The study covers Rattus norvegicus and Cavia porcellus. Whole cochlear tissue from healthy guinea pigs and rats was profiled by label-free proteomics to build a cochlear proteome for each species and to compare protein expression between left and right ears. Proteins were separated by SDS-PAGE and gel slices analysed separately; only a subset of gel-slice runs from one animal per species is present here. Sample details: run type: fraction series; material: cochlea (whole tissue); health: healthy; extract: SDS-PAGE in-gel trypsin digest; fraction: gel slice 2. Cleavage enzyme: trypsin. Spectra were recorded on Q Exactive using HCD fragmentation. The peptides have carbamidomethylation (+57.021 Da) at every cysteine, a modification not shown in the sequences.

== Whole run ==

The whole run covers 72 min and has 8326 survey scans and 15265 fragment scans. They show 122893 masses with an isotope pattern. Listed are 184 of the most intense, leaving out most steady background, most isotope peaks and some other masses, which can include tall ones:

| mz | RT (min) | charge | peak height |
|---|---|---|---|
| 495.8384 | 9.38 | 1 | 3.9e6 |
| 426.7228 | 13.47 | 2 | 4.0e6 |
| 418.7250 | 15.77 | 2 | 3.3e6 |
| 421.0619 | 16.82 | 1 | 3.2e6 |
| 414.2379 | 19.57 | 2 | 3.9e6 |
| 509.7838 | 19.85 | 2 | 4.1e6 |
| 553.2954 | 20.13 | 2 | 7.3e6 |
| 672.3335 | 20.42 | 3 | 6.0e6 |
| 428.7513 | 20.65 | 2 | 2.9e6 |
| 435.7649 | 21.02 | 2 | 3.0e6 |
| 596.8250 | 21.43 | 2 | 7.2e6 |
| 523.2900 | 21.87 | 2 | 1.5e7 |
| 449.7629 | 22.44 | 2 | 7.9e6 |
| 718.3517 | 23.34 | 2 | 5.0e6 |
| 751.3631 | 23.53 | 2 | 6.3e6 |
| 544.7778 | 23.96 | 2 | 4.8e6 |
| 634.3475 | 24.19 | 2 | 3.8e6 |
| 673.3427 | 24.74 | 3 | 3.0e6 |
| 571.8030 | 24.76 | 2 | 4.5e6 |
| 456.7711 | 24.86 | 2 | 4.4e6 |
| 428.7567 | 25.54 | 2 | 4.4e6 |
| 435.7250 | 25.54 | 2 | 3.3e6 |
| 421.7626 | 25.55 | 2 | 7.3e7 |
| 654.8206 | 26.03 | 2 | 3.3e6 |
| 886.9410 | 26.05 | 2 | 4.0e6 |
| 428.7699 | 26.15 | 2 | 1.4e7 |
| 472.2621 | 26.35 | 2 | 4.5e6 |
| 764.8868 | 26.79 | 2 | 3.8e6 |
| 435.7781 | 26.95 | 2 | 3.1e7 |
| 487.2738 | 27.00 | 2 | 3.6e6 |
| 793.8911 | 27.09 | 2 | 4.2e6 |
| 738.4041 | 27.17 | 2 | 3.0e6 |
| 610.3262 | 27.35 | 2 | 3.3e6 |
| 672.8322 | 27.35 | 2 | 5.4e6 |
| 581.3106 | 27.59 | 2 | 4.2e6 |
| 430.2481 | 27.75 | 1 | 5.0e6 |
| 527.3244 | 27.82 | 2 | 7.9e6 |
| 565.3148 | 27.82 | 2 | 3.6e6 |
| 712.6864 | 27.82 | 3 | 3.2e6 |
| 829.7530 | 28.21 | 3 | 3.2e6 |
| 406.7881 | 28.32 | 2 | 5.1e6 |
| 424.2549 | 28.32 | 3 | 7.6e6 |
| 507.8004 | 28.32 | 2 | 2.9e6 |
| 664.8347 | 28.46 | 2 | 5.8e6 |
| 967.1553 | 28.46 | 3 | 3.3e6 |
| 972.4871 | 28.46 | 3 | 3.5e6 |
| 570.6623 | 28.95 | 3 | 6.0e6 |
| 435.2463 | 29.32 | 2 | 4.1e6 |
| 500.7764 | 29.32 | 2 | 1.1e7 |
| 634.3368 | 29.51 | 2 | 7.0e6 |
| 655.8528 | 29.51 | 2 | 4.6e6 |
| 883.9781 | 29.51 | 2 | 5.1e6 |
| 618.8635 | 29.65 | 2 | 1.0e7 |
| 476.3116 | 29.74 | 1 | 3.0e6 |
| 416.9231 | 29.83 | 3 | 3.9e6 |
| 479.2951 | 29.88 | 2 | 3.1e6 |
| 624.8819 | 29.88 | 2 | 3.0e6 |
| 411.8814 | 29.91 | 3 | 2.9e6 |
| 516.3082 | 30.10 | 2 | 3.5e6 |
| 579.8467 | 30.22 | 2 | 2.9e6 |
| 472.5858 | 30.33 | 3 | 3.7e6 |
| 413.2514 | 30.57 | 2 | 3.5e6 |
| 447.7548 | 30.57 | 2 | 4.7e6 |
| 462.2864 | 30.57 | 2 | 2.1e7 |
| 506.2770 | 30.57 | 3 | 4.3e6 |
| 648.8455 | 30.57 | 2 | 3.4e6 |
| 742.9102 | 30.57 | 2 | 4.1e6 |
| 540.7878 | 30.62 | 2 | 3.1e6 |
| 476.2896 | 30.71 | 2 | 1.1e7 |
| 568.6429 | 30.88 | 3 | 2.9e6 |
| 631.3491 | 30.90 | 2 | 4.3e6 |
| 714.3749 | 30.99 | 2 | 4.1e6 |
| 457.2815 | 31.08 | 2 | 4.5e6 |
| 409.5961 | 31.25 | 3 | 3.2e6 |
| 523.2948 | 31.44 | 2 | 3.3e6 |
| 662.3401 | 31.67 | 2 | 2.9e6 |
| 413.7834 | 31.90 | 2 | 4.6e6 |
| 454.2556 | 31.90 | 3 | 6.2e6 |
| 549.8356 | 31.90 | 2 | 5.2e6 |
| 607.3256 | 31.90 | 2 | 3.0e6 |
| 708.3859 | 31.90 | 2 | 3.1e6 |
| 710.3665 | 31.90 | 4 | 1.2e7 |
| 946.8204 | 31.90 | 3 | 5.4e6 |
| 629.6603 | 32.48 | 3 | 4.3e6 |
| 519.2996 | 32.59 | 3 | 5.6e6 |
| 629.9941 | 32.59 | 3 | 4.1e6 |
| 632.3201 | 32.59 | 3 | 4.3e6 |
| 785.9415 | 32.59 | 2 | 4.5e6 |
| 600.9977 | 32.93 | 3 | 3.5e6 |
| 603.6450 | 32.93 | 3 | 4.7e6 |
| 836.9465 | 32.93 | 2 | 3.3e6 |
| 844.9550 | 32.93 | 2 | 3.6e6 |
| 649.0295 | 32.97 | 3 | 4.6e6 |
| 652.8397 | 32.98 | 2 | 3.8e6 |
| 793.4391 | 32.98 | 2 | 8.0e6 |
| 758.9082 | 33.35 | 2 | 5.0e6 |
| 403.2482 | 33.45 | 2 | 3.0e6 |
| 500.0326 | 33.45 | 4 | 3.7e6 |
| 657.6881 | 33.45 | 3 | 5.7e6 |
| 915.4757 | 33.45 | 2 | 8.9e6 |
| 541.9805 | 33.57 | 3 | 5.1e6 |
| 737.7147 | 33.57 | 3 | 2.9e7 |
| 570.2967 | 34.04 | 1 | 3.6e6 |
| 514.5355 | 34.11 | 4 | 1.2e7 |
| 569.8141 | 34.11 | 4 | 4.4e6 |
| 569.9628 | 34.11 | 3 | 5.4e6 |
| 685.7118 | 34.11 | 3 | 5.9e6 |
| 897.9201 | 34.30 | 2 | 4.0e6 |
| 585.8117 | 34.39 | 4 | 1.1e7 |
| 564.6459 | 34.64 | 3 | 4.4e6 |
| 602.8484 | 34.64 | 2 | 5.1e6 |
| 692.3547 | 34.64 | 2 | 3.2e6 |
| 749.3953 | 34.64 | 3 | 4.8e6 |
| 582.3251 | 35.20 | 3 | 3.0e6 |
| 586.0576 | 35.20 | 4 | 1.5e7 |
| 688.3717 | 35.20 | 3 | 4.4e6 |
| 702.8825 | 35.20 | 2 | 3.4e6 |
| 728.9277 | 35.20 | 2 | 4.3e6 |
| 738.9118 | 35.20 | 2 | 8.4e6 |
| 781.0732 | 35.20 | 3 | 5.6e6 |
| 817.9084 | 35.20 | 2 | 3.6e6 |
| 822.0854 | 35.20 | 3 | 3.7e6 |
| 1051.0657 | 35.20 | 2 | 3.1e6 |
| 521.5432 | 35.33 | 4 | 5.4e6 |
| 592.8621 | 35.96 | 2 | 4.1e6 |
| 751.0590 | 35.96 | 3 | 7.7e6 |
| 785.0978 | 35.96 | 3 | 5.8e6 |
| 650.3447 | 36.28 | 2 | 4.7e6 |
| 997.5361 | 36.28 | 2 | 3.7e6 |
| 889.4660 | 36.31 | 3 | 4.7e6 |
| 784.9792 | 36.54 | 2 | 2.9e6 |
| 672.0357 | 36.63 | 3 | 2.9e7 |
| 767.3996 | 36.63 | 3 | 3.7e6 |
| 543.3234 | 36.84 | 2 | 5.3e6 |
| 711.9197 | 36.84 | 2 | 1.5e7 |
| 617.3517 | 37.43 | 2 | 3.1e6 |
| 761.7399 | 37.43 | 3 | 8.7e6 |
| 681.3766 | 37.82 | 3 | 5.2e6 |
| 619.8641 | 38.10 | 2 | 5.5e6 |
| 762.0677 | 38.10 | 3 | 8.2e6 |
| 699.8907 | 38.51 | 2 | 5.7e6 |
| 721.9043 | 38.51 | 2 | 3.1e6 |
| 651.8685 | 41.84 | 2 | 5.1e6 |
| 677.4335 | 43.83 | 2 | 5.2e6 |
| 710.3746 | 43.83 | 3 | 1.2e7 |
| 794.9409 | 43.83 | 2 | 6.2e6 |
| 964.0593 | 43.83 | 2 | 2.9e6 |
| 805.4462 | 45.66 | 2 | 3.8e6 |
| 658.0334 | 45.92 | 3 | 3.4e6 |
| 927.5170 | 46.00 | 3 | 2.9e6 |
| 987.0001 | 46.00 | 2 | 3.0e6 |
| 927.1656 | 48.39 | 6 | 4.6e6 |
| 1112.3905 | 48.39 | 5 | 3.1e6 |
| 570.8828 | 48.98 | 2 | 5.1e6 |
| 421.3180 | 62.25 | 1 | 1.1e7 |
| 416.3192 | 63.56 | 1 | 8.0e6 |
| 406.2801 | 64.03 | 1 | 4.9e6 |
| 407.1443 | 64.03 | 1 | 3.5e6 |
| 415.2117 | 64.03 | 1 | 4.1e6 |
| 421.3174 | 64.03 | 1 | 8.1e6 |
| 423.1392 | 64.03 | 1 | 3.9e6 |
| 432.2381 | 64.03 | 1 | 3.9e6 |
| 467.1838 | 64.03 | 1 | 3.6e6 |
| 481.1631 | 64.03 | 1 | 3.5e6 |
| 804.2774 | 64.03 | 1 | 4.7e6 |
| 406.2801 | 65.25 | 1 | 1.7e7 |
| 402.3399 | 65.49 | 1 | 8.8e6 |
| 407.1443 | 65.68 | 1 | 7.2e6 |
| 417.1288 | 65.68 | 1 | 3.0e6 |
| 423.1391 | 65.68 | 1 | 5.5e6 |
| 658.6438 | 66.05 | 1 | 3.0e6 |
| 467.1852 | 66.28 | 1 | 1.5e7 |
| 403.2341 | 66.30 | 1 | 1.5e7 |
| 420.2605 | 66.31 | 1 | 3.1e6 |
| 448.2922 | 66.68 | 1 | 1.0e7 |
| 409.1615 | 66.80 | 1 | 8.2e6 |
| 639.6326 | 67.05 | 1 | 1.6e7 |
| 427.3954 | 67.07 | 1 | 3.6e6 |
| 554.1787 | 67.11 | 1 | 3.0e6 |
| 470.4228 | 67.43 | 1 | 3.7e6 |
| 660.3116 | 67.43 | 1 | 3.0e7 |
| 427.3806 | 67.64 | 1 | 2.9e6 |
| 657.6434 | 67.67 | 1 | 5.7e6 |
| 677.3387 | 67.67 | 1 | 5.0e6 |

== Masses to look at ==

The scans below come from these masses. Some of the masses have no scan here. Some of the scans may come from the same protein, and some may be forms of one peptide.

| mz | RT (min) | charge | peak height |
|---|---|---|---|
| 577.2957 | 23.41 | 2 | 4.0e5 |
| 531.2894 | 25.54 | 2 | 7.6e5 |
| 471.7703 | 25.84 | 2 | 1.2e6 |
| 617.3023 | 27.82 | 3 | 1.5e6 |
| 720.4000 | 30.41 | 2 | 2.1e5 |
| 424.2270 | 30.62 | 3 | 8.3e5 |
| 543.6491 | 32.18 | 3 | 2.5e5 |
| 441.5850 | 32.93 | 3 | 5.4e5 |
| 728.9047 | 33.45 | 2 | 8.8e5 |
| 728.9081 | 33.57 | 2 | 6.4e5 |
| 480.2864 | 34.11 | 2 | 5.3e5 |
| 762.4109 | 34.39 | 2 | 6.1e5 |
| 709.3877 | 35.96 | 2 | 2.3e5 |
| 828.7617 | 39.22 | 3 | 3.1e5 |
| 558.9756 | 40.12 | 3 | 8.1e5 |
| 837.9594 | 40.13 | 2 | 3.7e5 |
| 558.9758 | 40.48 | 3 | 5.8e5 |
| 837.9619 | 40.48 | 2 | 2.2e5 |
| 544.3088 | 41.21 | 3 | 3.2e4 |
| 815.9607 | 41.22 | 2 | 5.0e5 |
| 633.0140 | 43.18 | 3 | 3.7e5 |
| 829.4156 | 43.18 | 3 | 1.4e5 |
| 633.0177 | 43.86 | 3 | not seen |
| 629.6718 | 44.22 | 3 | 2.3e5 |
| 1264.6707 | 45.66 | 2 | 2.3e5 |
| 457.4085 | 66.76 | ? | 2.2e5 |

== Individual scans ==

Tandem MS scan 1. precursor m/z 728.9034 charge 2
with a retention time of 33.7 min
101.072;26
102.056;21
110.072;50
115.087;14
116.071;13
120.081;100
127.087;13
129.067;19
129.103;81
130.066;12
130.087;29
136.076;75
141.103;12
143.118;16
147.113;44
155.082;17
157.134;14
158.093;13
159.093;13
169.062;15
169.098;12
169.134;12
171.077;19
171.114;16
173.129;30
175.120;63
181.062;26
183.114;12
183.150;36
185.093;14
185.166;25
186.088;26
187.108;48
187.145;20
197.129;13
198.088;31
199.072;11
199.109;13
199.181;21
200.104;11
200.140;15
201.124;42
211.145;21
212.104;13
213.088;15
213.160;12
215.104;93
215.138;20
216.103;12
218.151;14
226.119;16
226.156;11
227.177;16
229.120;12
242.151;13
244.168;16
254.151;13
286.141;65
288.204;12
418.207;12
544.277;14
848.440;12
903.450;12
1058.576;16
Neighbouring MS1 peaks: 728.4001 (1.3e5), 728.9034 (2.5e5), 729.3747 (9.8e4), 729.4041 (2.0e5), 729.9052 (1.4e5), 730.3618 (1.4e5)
Leading candidate: DVALPIETEAATVK, fairly confident, 90%
Protein: Microtubule-associated protein (Map4, A0A286XGW9, Cavia porcellus)
Peak annotations:
imm E 102.056
y(1)-H2O 129.103
y(1)-NH3 130.087
y(1) 147.113
a(2) 187.108
b(2) 215.104
b(3) 286.141
y(8) 848.440
y(10) 1058.576

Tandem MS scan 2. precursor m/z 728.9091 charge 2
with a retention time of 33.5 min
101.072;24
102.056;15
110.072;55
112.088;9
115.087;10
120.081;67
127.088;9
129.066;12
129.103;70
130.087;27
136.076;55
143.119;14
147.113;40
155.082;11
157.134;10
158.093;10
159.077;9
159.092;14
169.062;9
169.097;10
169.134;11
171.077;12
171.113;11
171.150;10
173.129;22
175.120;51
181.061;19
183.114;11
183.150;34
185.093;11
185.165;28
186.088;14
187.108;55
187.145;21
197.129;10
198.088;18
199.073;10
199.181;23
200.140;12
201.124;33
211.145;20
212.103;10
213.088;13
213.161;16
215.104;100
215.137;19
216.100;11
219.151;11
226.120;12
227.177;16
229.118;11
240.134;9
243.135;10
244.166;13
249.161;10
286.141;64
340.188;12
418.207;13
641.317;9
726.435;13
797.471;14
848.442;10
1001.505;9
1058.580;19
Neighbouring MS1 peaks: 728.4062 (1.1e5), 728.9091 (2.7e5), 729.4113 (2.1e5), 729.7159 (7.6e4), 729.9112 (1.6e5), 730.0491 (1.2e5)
The same precursor as scan 1 and at about the same time. The peaks in common include that scan's b(2), b(3), y(1), y(8) and y(10).
Leading candidate: DVALPIETEAATVK, fairly confident, 90%
Protein: Microtubule-associated protein (Map4, A0A286XGW9, Cavia porcellus)
Peak annotations:
imm E 102.056
y(1)-H2O 129.103
y(1)-NH3 130.087
y(1) 147.113
a(2) 187.108
b(2) 215.104
b(3) 286.141
internal-PIE 340.188
internal-PIETEA 641.317
y(8) 848.442
y(10) 1058.580

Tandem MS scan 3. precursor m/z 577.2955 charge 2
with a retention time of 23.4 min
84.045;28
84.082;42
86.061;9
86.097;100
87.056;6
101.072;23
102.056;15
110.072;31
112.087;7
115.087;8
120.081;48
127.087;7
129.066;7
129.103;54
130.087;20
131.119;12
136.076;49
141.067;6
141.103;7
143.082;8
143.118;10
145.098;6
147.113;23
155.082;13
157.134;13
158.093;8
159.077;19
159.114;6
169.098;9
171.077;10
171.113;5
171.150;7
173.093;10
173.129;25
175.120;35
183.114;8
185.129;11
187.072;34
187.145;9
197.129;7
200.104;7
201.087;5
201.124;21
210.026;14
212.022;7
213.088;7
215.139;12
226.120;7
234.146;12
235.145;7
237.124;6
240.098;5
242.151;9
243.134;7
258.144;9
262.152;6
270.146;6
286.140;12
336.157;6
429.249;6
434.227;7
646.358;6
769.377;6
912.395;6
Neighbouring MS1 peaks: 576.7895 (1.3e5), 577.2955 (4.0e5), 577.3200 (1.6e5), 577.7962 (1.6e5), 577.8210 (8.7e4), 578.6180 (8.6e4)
Leading candidate: DAVVTYAAESK, confident, 99%
Protein: Solute carrier family 12 member 2 (SLC12A2, H0VR92, Cavia porcellus)
Peak annotations:
imm E-H2O 84.045
imm K-NH3 84.082
imm E 102.056
y(1)-H2O 129.103
y(1)-NH3 130.087
imm Y 136.076
y(1) 147.113
a(2) 159.077
b(2) 187.072
y(2) 234.146
a(3) 258.144
b(3) 286.140
internal-TYA 336.157
y(4) 434.227
y(7) 769.377

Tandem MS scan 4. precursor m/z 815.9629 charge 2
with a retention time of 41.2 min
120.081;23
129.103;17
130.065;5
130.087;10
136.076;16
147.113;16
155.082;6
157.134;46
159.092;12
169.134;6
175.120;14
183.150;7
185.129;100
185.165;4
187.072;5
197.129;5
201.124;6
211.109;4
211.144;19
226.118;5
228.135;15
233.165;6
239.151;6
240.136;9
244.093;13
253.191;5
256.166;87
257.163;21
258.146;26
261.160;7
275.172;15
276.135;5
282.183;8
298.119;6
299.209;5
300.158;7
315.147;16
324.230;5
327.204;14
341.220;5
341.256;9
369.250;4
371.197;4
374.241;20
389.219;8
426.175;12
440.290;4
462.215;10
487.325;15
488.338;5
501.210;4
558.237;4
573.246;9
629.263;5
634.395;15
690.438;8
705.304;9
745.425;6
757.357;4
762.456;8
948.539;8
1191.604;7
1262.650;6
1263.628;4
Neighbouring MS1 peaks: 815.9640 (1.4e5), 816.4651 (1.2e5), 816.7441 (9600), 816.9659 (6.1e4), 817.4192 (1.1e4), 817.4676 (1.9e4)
Leading candidate: LAALADQWQFLVQK, confident, 99%
Protein: Spectrin alpha chain, non-erythrocytic 1 (Sptan1, P16086, Rattus norvegicus)
Peak annotations:
imm F 120.081
y(1)-H2O 129.103
y(1)-NH3 130.087
y(1) 147.113
a(2) 157.134
imm W 159.092
b(2) 185.129
internal-AD 187.072
internal-VQ 228.135
internal-FL-CO 233.165
internal-DQ 244.093
b(3) 256.166
y(2)-H2O 257.163
y(2)-NH3 258.146
internal-FL 261.160
y(2) 275.172
internal-QF 276.135
internal-LAD 300.158
internal-QW 315.147
internal-AALA 327.204
internal-LVQ 341.220
a(4) 341.256
b(4) 369.250
y(3) 374.241
internal-QFL 389.219
b(5) 440.290
internal-WQF 462.215
y(4) 487.325
internal-ADQW 501.210
internal-DQWQ 558.237
y(5) 634.395
y(6)-NH3 745.425
y(6) 762.456
y(7) 948.539
y(10) 1262.650

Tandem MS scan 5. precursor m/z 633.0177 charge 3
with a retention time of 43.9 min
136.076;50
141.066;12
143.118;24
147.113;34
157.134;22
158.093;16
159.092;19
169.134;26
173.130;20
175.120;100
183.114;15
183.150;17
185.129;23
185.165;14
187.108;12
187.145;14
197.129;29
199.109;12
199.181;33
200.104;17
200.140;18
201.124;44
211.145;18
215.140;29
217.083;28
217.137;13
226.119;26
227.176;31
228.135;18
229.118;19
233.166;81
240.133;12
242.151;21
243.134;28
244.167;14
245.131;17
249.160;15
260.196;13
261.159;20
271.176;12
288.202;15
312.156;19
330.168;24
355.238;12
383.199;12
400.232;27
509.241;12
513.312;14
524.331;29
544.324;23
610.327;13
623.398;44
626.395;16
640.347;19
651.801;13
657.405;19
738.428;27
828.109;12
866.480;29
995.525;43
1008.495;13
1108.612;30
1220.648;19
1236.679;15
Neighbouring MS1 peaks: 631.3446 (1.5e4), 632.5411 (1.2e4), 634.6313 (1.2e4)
Leading candidate: FLSELAQLEQDVHLVR, confident, 98%
Protein: Myomesin 2 (MYOM2, H0UYH2, Cavia porcellus)
Peak annotations:
y(1)-NH3 158.093
y(1) 175.120
a(2) 233.166
b(2) 261.159
internal-LSE-H2O 312.156
internal-LSE 330.168
y(4) 524.331
y(10)-NH3 2+ 610.327
y(5) 623.398
y(6) 738.428
y(7) 866.480
y(8) 995.525
y(9) 1108.612
y(10) 1236.679

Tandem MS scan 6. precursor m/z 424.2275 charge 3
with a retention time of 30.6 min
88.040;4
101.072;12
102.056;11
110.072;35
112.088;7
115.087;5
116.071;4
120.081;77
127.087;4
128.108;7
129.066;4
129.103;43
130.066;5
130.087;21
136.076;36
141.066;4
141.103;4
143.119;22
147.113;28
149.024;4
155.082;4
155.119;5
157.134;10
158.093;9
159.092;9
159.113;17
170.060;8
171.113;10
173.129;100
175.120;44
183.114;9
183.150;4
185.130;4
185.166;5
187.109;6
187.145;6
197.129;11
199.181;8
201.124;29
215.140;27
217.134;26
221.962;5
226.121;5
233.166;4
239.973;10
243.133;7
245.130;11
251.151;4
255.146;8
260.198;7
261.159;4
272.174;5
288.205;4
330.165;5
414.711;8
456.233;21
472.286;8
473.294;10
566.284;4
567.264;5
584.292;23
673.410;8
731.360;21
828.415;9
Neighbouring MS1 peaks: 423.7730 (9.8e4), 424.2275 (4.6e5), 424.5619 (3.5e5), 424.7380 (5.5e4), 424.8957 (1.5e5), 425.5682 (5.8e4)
Leading candidate: SLELPFQGSHR, confident, 99%
Protein: Myelin associated glycoprotein (MAG, H0VKS3, Cavia porcellus)
Peak annotations:
imm Q 101.072
imm E 102.056
imm H 110.072
imm R-NH3 112.088
imm F 120.081
y(1)-NH3 158.093
a(2) 173.129
y(1) 175.120
b(2)-H2O 183.114
b(2) 201.124
internal-LE-CO 215.140
internal-PF-CO 217.134
internal-LE 243.133
internal-PF 245.130
b(3) 330.165
y(7) 2+ 414.711
y(4) 456.233
y(5)-H2O 566.284
y(5)-NH3 567.264
y(5) 584.292
y(6) 731.360
y(7) 828.415

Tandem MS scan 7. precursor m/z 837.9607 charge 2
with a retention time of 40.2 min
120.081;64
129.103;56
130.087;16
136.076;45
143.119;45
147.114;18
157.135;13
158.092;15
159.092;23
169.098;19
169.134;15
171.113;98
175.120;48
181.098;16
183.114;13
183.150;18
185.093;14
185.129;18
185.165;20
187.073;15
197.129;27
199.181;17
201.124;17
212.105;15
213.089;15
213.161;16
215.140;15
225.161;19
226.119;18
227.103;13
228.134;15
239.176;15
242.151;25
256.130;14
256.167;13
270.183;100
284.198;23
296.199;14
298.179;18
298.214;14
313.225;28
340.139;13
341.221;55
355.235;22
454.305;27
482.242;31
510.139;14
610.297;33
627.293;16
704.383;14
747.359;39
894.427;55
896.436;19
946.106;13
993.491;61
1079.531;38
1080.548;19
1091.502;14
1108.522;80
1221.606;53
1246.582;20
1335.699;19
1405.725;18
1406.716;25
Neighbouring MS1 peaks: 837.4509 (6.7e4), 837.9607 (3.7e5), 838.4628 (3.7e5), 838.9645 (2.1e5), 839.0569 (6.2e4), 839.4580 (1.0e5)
Leading candidate: AVVALIDVFHQYSGR, confident, 99%
Protein: Protein S100 (S100B, A0A286XMW9, Cavia porcellus)
Peak annotations:
imm F 120.081
imm Y 136.076
a(2) 143.119
internal-AL-CO 157.135
y(1)-NH3 158.092
b(2) 171.113
y(1) 175.120
internal-AL 185.129
b(3) 270.183
internal-VAL 284.198
internal-ALI 298.214
a(4) 313.225
b(4) 341.221
b(5) 454.305
y(4) 482.242
y(5) 610.297
y(6) 747.359
y(7) 894.427
y(8) 993.491
y(9)-NH3 1091.502
y(9) 1108.522
y(10) 1221.606
y(12) 1405.725

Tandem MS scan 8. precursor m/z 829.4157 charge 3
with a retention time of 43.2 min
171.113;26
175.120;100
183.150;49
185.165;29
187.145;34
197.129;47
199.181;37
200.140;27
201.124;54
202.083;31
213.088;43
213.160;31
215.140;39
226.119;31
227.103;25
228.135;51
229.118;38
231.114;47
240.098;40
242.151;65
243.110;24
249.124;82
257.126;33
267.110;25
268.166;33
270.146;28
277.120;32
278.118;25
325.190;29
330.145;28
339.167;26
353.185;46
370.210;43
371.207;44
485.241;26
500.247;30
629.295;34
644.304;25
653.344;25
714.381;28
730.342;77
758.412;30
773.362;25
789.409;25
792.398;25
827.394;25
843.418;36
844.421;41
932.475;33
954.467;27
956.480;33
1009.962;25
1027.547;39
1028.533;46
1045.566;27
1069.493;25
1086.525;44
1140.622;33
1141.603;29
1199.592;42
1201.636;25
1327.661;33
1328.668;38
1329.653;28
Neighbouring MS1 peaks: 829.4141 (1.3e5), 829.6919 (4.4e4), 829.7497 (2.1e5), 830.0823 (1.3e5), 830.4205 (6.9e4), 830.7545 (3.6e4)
Leading candidate: EFASNLQQLQGALNELTEEHSK, fairly confident, 90%
Protein: Nuclear mitotic apparatus protein 1 (NUMA1, H0VDA8, Cavia porcellus)
Peak annotations:
internal-GAL 242.151
a(2) 249.124
internal-QGA 257.126
b(2) 277.120
b(3)-H2O 330.145
internal-LQQ 370.210
y(3) 371.207
y(4) 500.247
y(5) 629.295
b(6)-H2O 644.304
y(6) 730.342
b(7)-NH3 773.362
y(7) 843.418
y(8)-H2O 954.467
y(9)-NH3 1069.493
y(9) 1086.525
y(10) 1199.592
y(12) 1327.661
y(12) 13C 1328.668

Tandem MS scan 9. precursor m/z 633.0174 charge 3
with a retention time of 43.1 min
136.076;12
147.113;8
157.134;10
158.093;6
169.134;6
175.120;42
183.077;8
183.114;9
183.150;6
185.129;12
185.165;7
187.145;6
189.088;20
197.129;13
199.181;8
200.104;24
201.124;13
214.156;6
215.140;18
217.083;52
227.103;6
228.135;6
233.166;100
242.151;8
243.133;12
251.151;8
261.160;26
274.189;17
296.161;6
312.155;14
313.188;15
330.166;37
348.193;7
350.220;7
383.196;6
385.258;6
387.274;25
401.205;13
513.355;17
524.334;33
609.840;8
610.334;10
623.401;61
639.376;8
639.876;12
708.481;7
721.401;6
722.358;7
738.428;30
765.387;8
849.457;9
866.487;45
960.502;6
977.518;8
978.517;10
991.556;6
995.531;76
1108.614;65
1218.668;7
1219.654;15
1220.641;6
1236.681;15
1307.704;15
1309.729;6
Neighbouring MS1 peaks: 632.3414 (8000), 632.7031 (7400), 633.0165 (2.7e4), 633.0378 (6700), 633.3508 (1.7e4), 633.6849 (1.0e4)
The same precursor as scan 5. Shared peaks include scan 5's y(1), y(4), y(5), y(6), y(7), y(8), y(9) and y(10).
Leading candidate: FLSELAQLEQDVHLVR, confident, 99%
Protein: Myomesin 2 (MYOM2, H0UYH2, Cavia porcellus)
Peak annotations:
internal-LA-CO 157.134
y(1)-NH3 158.093
y(1) 175.120
internal-LS-H2O 183.114
internal-LA 185.129
internal-SE-CO 189.088
internal-AQ 200.104
internal-LS 201.124
internal-QL-CO 214.156
internal-EL-CO 215.140
internal-SE 217.083
a(2) 233.166
internal-QL 242.151
internal-EL 243.133
internal-HL 251.151
b(2) 261.160
y(2) 274.189
internal-LSE-H2O 312.155
internal-LAQ 313.188
internal-LSE 330.166
b(3) 348.193
internal-VHL 350.220
y(3) 387.274
internal-SELA 401.205
y(4) 524.334
y(10)-H2O 2+ 609.840
y(5) 623.401
y(6)-NH3 721.401
y(6) 738.428
y(7)-NH3 849.457
y(7) 866.487
y(8)-H2O 977.518
y(8) 995.531
y(9) 1108.614
y(10)-H2O 1218.668
y(10)-NH3 1219.654
y(10) 1236.681
y(11) 1307.704

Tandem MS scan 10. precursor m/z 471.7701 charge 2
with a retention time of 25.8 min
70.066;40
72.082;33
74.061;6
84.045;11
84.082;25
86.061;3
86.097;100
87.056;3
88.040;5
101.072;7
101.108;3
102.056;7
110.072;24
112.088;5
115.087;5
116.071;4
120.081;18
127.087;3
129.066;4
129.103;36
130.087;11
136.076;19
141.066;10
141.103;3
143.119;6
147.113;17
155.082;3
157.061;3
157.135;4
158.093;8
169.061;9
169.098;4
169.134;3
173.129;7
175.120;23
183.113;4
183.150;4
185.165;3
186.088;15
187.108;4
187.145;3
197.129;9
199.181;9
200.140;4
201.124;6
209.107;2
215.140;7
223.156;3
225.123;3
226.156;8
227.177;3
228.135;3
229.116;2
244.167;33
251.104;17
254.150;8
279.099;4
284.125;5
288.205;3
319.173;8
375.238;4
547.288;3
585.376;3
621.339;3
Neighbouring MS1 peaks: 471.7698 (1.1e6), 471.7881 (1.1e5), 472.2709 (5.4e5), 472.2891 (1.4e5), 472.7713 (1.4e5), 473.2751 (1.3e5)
Leading candidate: unknown

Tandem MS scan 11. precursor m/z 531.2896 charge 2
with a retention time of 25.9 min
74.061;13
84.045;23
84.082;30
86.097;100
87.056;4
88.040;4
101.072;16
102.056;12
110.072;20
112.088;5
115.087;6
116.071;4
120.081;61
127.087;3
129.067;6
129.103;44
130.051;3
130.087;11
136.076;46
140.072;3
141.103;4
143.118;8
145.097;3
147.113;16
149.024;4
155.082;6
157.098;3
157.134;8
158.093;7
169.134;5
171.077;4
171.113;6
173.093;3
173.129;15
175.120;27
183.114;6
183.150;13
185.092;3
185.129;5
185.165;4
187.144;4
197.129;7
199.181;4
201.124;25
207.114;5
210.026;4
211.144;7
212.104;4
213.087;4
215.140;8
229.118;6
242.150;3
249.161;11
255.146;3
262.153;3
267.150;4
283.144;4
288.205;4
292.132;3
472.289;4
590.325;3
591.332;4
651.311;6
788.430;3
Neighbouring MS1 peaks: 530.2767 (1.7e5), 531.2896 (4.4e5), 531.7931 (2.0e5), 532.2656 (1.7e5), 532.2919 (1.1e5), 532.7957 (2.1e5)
Leading candidate: TVPLYESPR, leaning, 65%; or TVPIYESPR, doubtful, 25%
Leucine and isoleucine cannot be told apart here.
Protein: DNA damage-binding protein 1 (Ddb1, Q9ESW0, Rattus norvegicus)
Peak annotations for the leading candidate:
a(1) 74.061
imm E-H2O 84.045
imm L/I 86.097
imm E 102.056
imm R-NH3 112.088
imm Y 136.076
y(1)-NH3 158.093
a(2) 173.129
y(1) 175.120
b(2)-H2O 183.114
b(2) 201.124
y(2)-NH3 255.146
y(5) 651.311

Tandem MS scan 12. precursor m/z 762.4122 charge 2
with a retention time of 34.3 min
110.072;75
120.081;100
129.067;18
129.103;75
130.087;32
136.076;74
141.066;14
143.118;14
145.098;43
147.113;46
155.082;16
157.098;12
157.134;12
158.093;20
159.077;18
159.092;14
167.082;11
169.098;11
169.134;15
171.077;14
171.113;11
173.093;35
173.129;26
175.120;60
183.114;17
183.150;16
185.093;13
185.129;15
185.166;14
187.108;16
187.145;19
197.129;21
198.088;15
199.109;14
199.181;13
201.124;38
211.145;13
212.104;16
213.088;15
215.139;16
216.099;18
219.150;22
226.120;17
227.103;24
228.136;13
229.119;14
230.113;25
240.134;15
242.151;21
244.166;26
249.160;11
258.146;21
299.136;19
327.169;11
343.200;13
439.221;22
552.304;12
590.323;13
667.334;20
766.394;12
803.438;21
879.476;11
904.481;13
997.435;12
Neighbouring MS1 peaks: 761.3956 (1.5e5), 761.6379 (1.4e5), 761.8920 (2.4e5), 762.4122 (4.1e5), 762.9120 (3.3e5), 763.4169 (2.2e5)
Leading candidate: TASGVTQLVDIYEK, confident, 98%
Protein: Calcium voltage-gated channel auxiliary subunit alpha2delta 1 (CACNA2D1, A0A286X8E2, Cavia porcellus)
Peak annotations:
y(1)-H2O 129.103
y(1)-NH3 130.087
imm Y 136.076
a(2) 145.098
y(1) 147.113
b(2)-H2O 155.082
b(2) 173.093
internal-ASG-H2O 198.088
internal-ASG 216.099
y(2)-H2O 258.146
b(4)-H2O 299.136
internal-TQL 343.200
y(3) 439.221
y(4) 552.304
y(5) 667.334
y(6) 766.394
y(7) 879.476

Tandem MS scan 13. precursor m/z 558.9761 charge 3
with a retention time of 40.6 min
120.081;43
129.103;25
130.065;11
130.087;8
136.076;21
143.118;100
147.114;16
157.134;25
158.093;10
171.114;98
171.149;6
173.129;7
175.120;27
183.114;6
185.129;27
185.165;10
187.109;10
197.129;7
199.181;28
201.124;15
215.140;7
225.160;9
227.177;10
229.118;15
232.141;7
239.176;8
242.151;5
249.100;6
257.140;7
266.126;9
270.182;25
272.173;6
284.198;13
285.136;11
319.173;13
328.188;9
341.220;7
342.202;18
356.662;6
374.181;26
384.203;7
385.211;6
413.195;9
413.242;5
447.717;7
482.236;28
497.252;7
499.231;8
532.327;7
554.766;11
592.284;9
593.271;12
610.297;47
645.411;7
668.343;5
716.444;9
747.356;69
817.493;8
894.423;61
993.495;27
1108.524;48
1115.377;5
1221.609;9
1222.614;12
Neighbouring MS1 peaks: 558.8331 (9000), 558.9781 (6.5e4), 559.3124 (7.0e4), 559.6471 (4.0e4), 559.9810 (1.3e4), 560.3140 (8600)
The same neutral mass as scan 7, at another charge and at about the same time. Recurring here: scan 7's y(1), y(4), y(5), y(6), y(7), y(8), y(9) and y(10).
Leading candidate: AVVALIDVFHQYSGR, confident, 99%
Protein: Protein S100 (S100B, A0A286XMW9, Cavia porcellus)
Peak annotations:
imm F 120.081
imm Y 136.076
a(2) 143.118
internal-AL-CO 157.134
y(1)-NH3 158.093
b(2) 171.114
y(1) 175.120
internal-AL 185.129
internal-LI-CO 199.181
internal-ID-CO 201.124
internal-LI 227.177
internal-ID 229.118
y(2) 232.141
internal-FH-CO 257.140
internal-HQ 266.126
b(3) 270.182
internal-VAL 284.198
internal-FH 285.136
y(3) 319.173
internal-IDV 328.188
b(4) 341.220
internal-LID 342.202
y(6) 2+ 374.181
internal-VFH 384.203
internal-FHQ 413.195
internal-ALID 413.242
y(7) 2+ 447.717
y(4) 482.236
y(8) 2+ 497.252
internal-DVFH 499.231
y(9) 2+ 554.766
y(5)-H2O 592.284
y(5)-NH3 593.271
y(5) 610.297
y(6) 747.356
y(7) 894.423
y(8) 993.495
y(9) 1108.524
y(10) 1221.609
y(10) 13C 1222.614

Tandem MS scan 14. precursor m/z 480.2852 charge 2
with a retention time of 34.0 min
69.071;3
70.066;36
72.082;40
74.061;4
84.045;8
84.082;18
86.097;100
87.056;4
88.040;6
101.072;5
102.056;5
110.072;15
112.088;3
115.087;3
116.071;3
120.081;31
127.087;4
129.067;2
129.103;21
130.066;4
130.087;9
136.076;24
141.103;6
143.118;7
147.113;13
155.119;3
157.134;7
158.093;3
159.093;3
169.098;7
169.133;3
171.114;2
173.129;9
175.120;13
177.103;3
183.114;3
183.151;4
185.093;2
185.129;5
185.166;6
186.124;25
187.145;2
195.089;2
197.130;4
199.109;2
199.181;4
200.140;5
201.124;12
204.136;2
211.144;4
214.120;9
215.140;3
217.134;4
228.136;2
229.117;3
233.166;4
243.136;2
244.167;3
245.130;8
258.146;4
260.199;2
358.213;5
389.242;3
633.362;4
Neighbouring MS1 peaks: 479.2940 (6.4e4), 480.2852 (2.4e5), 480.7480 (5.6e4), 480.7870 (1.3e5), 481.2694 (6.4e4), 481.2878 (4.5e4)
Leading candidate: NVIPFLEK, fairly confident, 90%
Protein: Microtubule-associated protein (Map4, A0A286XGW9, Cavia porcellus)
Peak annotations:
imm P 70.066
imm V 72.082
imm E-H2O 84.045
imm K-NH3 84.082
imm L/I 86.097
a(1) 87.056
imm E 102.056
imm F 120.081
y(1)-H2O 129.103
y(1)-NH3 130.087
y(1) 147.113
internal-IP-CO 183.151
a(2) 186.124
internal-IP 211.144
b(2) 214.120
internal-LE-CO 215.140
internal-PF-CO 217.134
internal-LE 243.136
internal-PF 245.130
y(2)-H2O 258.146
internal-IPF 358.213
y(3) 389.242
y(5) 633.362

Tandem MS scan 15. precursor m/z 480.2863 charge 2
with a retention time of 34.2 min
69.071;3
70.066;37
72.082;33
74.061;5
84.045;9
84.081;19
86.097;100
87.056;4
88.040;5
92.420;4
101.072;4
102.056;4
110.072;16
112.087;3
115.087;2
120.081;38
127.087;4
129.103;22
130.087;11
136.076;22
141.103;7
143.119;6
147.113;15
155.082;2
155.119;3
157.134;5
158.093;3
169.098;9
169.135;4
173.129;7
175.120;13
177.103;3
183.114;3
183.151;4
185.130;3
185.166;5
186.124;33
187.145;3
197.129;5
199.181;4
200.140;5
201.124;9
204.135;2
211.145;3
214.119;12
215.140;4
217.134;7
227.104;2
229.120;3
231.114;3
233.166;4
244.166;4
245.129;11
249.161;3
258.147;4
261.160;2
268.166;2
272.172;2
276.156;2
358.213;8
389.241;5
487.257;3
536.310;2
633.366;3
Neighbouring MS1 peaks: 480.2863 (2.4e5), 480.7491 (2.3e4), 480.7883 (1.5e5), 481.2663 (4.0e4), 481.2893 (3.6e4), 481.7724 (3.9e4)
The same precursor as scan 14 and at about the same time. The peaks in common include that scan's b(2), y(1), y(3) and y(5).
Leading candidate: NVIPFLEK, confident, 98%
Protein: Microtubule-associated protein (Map4, A0A286XGW9, Cavia porcellus)
Peak annotations:
imm P 70.066
imm V 72.082
imm E-H2O 84.045
imm K-NH3 84.081
imm L/I 86.097
a(1) 87.056
imm E 102.056
imm F 120.081
y(1)-H2O 129.103
y(1)-NH3 130.087
y(1) 147.113
internal-IP-CO 183.151
a(2) 186.124
internal-IP 211.145
b(2) 214.119
internal-PF-CO 217.134
internal-FL-CO 233.166
internal-PF 245.129
y(2)-H2O 258.147
internal-FL 261.160
y(2) 276.156
internal-IPF 358.213
y(3) 389.241
internal-PFLE 487.257
y(4) 536.310
y(5) 633.366

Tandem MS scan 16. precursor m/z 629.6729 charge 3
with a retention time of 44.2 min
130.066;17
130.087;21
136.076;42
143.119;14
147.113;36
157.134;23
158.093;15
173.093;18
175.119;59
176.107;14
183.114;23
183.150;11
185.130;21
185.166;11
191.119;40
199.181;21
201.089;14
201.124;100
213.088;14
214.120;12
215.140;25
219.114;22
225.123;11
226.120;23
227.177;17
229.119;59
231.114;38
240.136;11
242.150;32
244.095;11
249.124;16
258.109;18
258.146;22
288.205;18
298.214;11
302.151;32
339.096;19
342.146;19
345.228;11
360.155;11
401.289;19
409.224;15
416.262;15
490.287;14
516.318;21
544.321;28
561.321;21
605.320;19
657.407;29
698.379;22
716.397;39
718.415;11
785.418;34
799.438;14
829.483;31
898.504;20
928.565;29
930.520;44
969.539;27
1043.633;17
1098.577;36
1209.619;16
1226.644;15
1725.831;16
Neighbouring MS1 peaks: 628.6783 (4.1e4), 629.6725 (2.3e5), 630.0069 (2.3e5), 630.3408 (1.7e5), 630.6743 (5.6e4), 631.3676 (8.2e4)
Leading candidate: VEFTALQEALSHALTEK, confident, 99%
Protein: Nuclear mitotic apparatus protein 1 (NUMA1, H0VDA8, Cavia porcellus)
Peak annotations:
y(2)-NH3 2+ 130.066
y(1)-NH3 130.087
y(1) 147.113
a(2) 201.124
b(2) 229.119
y(2)-H2O 258.146
internal-ALSH 409.224
y(4) 490.287
y(5) 561.321
y(11)-NH3 2+ 605.320
y(6) 698.379
y(7) 785.418
y(8) 898.504
y(9) 969.539
y(10) 1098.577
y(11)-NH3 1209.619
y(11) 1226.644

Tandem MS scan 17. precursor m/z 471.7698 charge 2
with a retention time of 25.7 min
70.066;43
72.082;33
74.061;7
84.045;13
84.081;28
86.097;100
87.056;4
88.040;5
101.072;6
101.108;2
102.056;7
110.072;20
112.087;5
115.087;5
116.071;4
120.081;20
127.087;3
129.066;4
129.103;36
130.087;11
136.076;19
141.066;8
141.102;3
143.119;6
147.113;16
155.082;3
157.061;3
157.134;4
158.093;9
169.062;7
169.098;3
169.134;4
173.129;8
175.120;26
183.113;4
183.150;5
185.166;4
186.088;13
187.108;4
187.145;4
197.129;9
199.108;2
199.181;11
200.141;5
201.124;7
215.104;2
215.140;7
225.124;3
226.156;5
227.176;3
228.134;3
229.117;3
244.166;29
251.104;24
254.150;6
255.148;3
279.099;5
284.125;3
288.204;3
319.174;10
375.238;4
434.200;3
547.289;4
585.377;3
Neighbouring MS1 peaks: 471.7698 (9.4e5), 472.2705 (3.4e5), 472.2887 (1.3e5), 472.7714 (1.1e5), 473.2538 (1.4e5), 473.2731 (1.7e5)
Leading candidate: none found

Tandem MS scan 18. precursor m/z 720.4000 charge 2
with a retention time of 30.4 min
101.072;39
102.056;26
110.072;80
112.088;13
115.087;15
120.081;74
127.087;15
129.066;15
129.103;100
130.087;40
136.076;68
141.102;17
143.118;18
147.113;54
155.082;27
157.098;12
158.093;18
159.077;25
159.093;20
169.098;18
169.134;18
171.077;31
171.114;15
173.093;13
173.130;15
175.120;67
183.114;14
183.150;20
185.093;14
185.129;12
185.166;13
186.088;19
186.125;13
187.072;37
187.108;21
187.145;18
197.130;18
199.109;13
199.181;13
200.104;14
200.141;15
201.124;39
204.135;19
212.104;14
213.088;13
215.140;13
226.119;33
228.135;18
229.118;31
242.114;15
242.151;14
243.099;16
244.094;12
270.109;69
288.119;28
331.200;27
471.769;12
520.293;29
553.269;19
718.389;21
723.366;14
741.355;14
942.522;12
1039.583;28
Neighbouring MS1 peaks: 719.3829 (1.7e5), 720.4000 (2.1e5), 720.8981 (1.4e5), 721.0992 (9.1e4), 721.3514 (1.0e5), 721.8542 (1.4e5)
Leading candidate: DATLPPQTEVALGK, fairly confident, 85%
Protein: Microtubule-associated protein (Map4, A0A286XGW9, Cavia porcellus)
Peak annotations:
imm Q 101.072
imm E 102.056
y(1)-H2O 129.103
y(1)-NH3 130.087
y(1) 147.113
a(2) 159.077
y(2)-H2O 186.125
b(2) 187.072
y(2)-NH3 187.108
y(2) 204.135
internal-ALG 242.151
b(3)-H2O 270.109
b(3) 288.119
y(9) 2+ 471.769
y(10) 2+ 520.293
b(7) 723.366
y(9) 942.522
y(10) 1039.583

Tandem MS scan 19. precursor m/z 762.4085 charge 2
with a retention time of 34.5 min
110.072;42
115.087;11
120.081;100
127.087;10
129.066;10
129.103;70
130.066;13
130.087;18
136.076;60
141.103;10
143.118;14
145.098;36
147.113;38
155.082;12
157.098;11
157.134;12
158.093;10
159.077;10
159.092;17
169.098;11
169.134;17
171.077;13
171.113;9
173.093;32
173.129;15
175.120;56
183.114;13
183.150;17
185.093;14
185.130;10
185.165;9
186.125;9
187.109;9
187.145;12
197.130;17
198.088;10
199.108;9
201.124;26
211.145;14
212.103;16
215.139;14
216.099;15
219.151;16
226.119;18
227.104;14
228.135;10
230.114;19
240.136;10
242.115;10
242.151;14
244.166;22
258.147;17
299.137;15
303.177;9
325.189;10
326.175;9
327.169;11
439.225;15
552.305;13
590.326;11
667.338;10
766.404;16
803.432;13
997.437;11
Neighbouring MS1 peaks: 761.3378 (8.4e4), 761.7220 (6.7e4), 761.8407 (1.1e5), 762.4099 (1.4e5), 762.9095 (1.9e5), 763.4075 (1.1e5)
Same precursor as scan 12 and at about the same time. Shared peaks include scan 12's b(2), y(1), y(3), y(4), y(5) and y(6).
Leading candidate: TASGVTQLVDIYEK, fairly confident, 90%
Protein: Calcium voltage-gated channel auxiliary subunit alpha2delta 1 (CACNA2D1, A0A286X8E2, Cavia porcellus)
Peak annotations:
y(1)-H2O 129.103
y(1)-NH3 130.087
imm Y 136.076
a(2) 145.098
y(1) 147.113
b(2)-H2O 155.082
b(2) 173.093
internal-ASG-H2O 198.088
internal-ASG 216.099
b(3)-H2O 242.115
y(2)-H2O 258.147
b(4)-H2O 299.137
y(3) 439.225
y(4) 552.305
y(5) 667.338
y(6) 766.404

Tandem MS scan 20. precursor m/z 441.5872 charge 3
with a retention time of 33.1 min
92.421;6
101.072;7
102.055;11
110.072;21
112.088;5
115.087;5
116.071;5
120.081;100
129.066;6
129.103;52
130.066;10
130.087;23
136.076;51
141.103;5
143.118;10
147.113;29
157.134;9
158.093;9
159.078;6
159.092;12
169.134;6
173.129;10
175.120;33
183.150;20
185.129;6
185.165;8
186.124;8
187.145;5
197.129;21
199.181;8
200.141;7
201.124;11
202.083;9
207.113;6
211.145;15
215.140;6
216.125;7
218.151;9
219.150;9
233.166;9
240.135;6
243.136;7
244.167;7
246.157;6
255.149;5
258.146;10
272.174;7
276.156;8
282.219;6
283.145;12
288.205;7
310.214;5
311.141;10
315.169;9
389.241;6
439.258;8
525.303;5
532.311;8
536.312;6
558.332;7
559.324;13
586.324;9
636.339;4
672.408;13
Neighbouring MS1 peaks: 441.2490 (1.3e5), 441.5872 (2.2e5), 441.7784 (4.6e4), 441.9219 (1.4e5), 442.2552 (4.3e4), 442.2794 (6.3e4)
Leading candidate: GKEPLVYFIEK, fairly confident, 95%
Protein: Myomesin 2 (MYOM2, H0UYH2, Cavia porcellus)
Peak annotations:
imm E 102.055
imm F 120.081
y(1)-H2O 129.103
y(2)-NH3 2+ 130.066
y(1)-NH3 130.087
imm Y 136.076
y(1) 147.113
b(2) 186.124
y(2)-H2O 258.146
y(2) 276.156
internal-PLV 310.214
b(3) 315.169
y(3) 389.241
internal-EPLV 439.258
b(5) 525.303
y(4) 536.312

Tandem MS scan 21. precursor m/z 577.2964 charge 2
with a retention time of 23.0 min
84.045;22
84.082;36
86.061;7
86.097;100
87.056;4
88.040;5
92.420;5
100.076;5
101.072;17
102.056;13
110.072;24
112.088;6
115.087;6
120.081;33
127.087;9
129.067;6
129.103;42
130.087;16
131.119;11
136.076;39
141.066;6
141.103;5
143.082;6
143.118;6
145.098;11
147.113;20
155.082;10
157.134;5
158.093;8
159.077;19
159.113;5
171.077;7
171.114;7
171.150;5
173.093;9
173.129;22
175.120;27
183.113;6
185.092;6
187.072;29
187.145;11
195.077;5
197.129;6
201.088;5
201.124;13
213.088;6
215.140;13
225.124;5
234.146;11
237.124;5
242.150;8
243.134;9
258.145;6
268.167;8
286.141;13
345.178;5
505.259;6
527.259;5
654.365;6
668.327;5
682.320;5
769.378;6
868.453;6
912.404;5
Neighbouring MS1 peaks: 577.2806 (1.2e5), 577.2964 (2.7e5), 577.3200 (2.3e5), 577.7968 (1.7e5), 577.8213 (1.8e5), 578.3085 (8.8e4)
The same precursor as scan 3 and at about the same time. Shared peaks include that scan's b(2), b(3), y(1), y(2) and y(7).
Leading candidate: DAVVTYAAESK, confident, 99%
Protein: Solute carrier family 12 member 2 (SLC12A2, H0VR92, Cavia porcellus)
Peak annotations:
imm E-H2O 84.045
imm K-NH3 84.082
a(1) 88.040
imm E 102.056
y(1)-H2O 129.103
y(1)-NH3 130.087
imm Y 136.076
y(1) 147.113
a(2) 159.077
b(2) 187.072
y(2) 234.146
a(3) 258.145
b(3) 286.141
y(3)-H2O 345.178
y(5) 505.259
y(6) 668.327
y(7) 769.378

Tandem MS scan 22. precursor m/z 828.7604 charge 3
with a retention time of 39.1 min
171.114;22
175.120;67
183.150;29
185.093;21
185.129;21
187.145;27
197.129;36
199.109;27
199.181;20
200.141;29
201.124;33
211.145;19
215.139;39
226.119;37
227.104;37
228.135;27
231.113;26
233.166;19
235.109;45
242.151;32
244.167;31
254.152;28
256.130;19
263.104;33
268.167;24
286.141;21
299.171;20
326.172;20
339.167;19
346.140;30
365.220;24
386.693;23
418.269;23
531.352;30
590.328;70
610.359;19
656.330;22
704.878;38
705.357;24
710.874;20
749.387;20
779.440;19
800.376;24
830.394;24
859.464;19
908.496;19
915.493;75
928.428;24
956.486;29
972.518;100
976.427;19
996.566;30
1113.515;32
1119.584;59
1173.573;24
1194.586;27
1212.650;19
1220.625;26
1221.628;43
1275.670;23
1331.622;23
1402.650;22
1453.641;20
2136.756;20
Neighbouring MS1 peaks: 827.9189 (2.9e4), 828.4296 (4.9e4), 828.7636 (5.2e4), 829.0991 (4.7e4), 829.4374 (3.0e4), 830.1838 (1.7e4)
Leading candidate: unidentified

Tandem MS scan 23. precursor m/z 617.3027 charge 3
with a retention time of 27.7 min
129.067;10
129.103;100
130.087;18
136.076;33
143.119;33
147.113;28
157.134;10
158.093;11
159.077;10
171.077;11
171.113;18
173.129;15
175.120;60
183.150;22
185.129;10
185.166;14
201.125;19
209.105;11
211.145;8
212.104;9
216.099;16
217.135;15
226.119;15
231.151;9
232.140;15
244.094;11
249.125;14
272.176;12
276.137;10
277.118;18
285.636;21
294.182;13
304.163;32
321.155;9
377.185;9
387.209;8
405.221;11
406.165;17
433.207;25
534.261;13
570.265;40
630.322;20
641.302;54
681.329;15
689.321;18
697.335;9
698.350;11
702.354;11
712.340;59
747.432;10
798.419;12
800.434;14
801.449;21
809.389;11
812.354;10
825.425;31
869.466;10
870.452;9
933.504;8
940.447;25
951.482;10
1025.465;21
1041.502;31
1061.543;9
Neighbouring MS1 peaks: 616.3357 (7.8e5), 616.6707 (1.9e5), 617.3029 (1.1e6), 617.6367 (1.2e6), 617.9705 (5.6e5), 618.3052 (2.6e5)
Leading candidate: KFEEFQTDLAAHEER, confident, 99%
Protein: Spectrin alpha chain, non-erythrocytic 1 (Sptan1, P16086, Rattus norvegicus)
Peak annotations:
y(1)-NH3 158.093
y(1) 175.120
y(4) 2+ 285.636
y(2) 304.163
y(5) 2+ 321.155
internal-FQT 377.185
b(3)-H2O 387.209
internal-FEE 406.165
y(3) 433.207
b(4) 534.261
y(4) 570.265
y(5) 641.302
b(5) 681.329
y(6) 712.340
b(6) 809.389
y(7) 825.425
y(8) 940.447
b(8) 1025.465
y(9) 1041.502

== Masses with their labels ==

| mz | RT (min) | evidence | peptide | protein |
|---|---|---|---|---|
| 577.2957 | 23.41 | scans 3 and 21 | DAVVTYAAESK | SLC12A2 |
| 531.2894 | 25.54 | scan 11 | TVPLYESPR (I or L uncertain) | Ddb1 |
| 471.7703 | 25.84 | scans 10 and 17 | unknown | - |
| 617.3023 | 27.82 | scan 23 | KFEEFQTDLAAHEER | Sptan1 |
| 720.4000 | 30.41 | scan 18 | DATLPPQTEVALGK | Map4 |
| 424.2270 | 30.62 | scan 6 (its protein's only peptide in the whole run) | SLELPFQGSHR | MAG (rests on one peptide) |
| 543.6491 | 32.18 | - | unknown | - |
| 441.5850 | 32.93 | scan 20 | GKEPLVYFIEK | MYOM2 |
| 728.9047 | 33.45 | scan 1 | DVALPIETEAATVK | Map4 |
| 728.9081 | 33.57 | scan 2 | DVALPIETEAATVK | Map4 |
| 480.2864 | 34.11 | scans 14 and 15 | NVIPFLEK | Map4 |
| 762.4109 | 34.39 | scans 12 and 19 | TASGVTQLVDIYEK | CACNA2D1 |
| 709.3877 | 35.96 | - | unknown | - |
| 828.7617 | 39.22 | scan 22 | unknown | - |
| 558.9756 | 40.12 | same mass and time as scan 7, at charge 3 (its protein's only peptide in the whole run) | AVVALIDVFHQYSGR | S100B (rests on one peptide) |
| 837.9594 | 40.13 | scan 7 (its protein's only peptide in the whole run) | AVVALIDVFHQYSGR | S100B (rests on one peptide) |
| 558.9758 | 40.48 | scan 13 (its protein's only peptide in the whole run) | AVVALIDVFHQYSGR | S100B (rests on one peptide) |
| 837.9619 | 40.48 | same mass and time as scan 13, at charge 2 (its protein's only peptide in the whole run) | AVVALIDVFHQYSGR | S100B (rests on one peptide) |
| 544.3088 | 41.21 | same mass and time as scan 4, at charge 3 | LAALADQWQFLVQK | Sptan1 |
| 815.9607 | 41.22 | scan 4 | LAALADQWQFLVQK | Sptan1 |
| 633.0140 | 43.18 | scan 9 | FLSELAQLEQDVHLVR | MYOM2 |
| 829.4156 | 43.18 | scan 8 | EFASNLQQLQGALNELTEEHSK | NUMA1 |
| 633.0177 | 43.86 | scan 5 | FLSELAQLEQDVHLVR | MYOM2 |
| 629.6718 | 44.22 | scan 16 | VEFTALQEALSHALTEK | NUMA1 |
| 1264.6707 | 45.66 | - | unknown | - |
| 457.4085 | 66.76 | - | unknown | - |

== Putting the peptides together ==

- Scans 1, 2, 14, 15 and 18: 3 peptides of Microtubule-associated protein (Map4, A0A286XGW9, Cavia porcellus). These scans cover residues 309-322, 506-513 and 520-533 of its 1128 residues.
- Scans 4 and 23: 2 peptides of Spectrin alpha chain, non-erythrocytic 1 (Sptan1, P16086, Rattus norvegicus). These scans cover residues 190-204 and 1633-1646 of its 2472 residues.
- Scans 5, 9 and 20: 2 peptides of Myomesin 2 (MYOM2, H0UYH2, Cavia porcellus). These scans cover residues 109-124 and 543-553 of its 1454 residues.
- Scans 8 and 16: 2 peptides of Nuclear mitotic apparatus protein 1 (NUMA1, H0VDA8, Cavia porcellus). These scans cover residues 329-350 and 1039-1055 of its 2117 residues.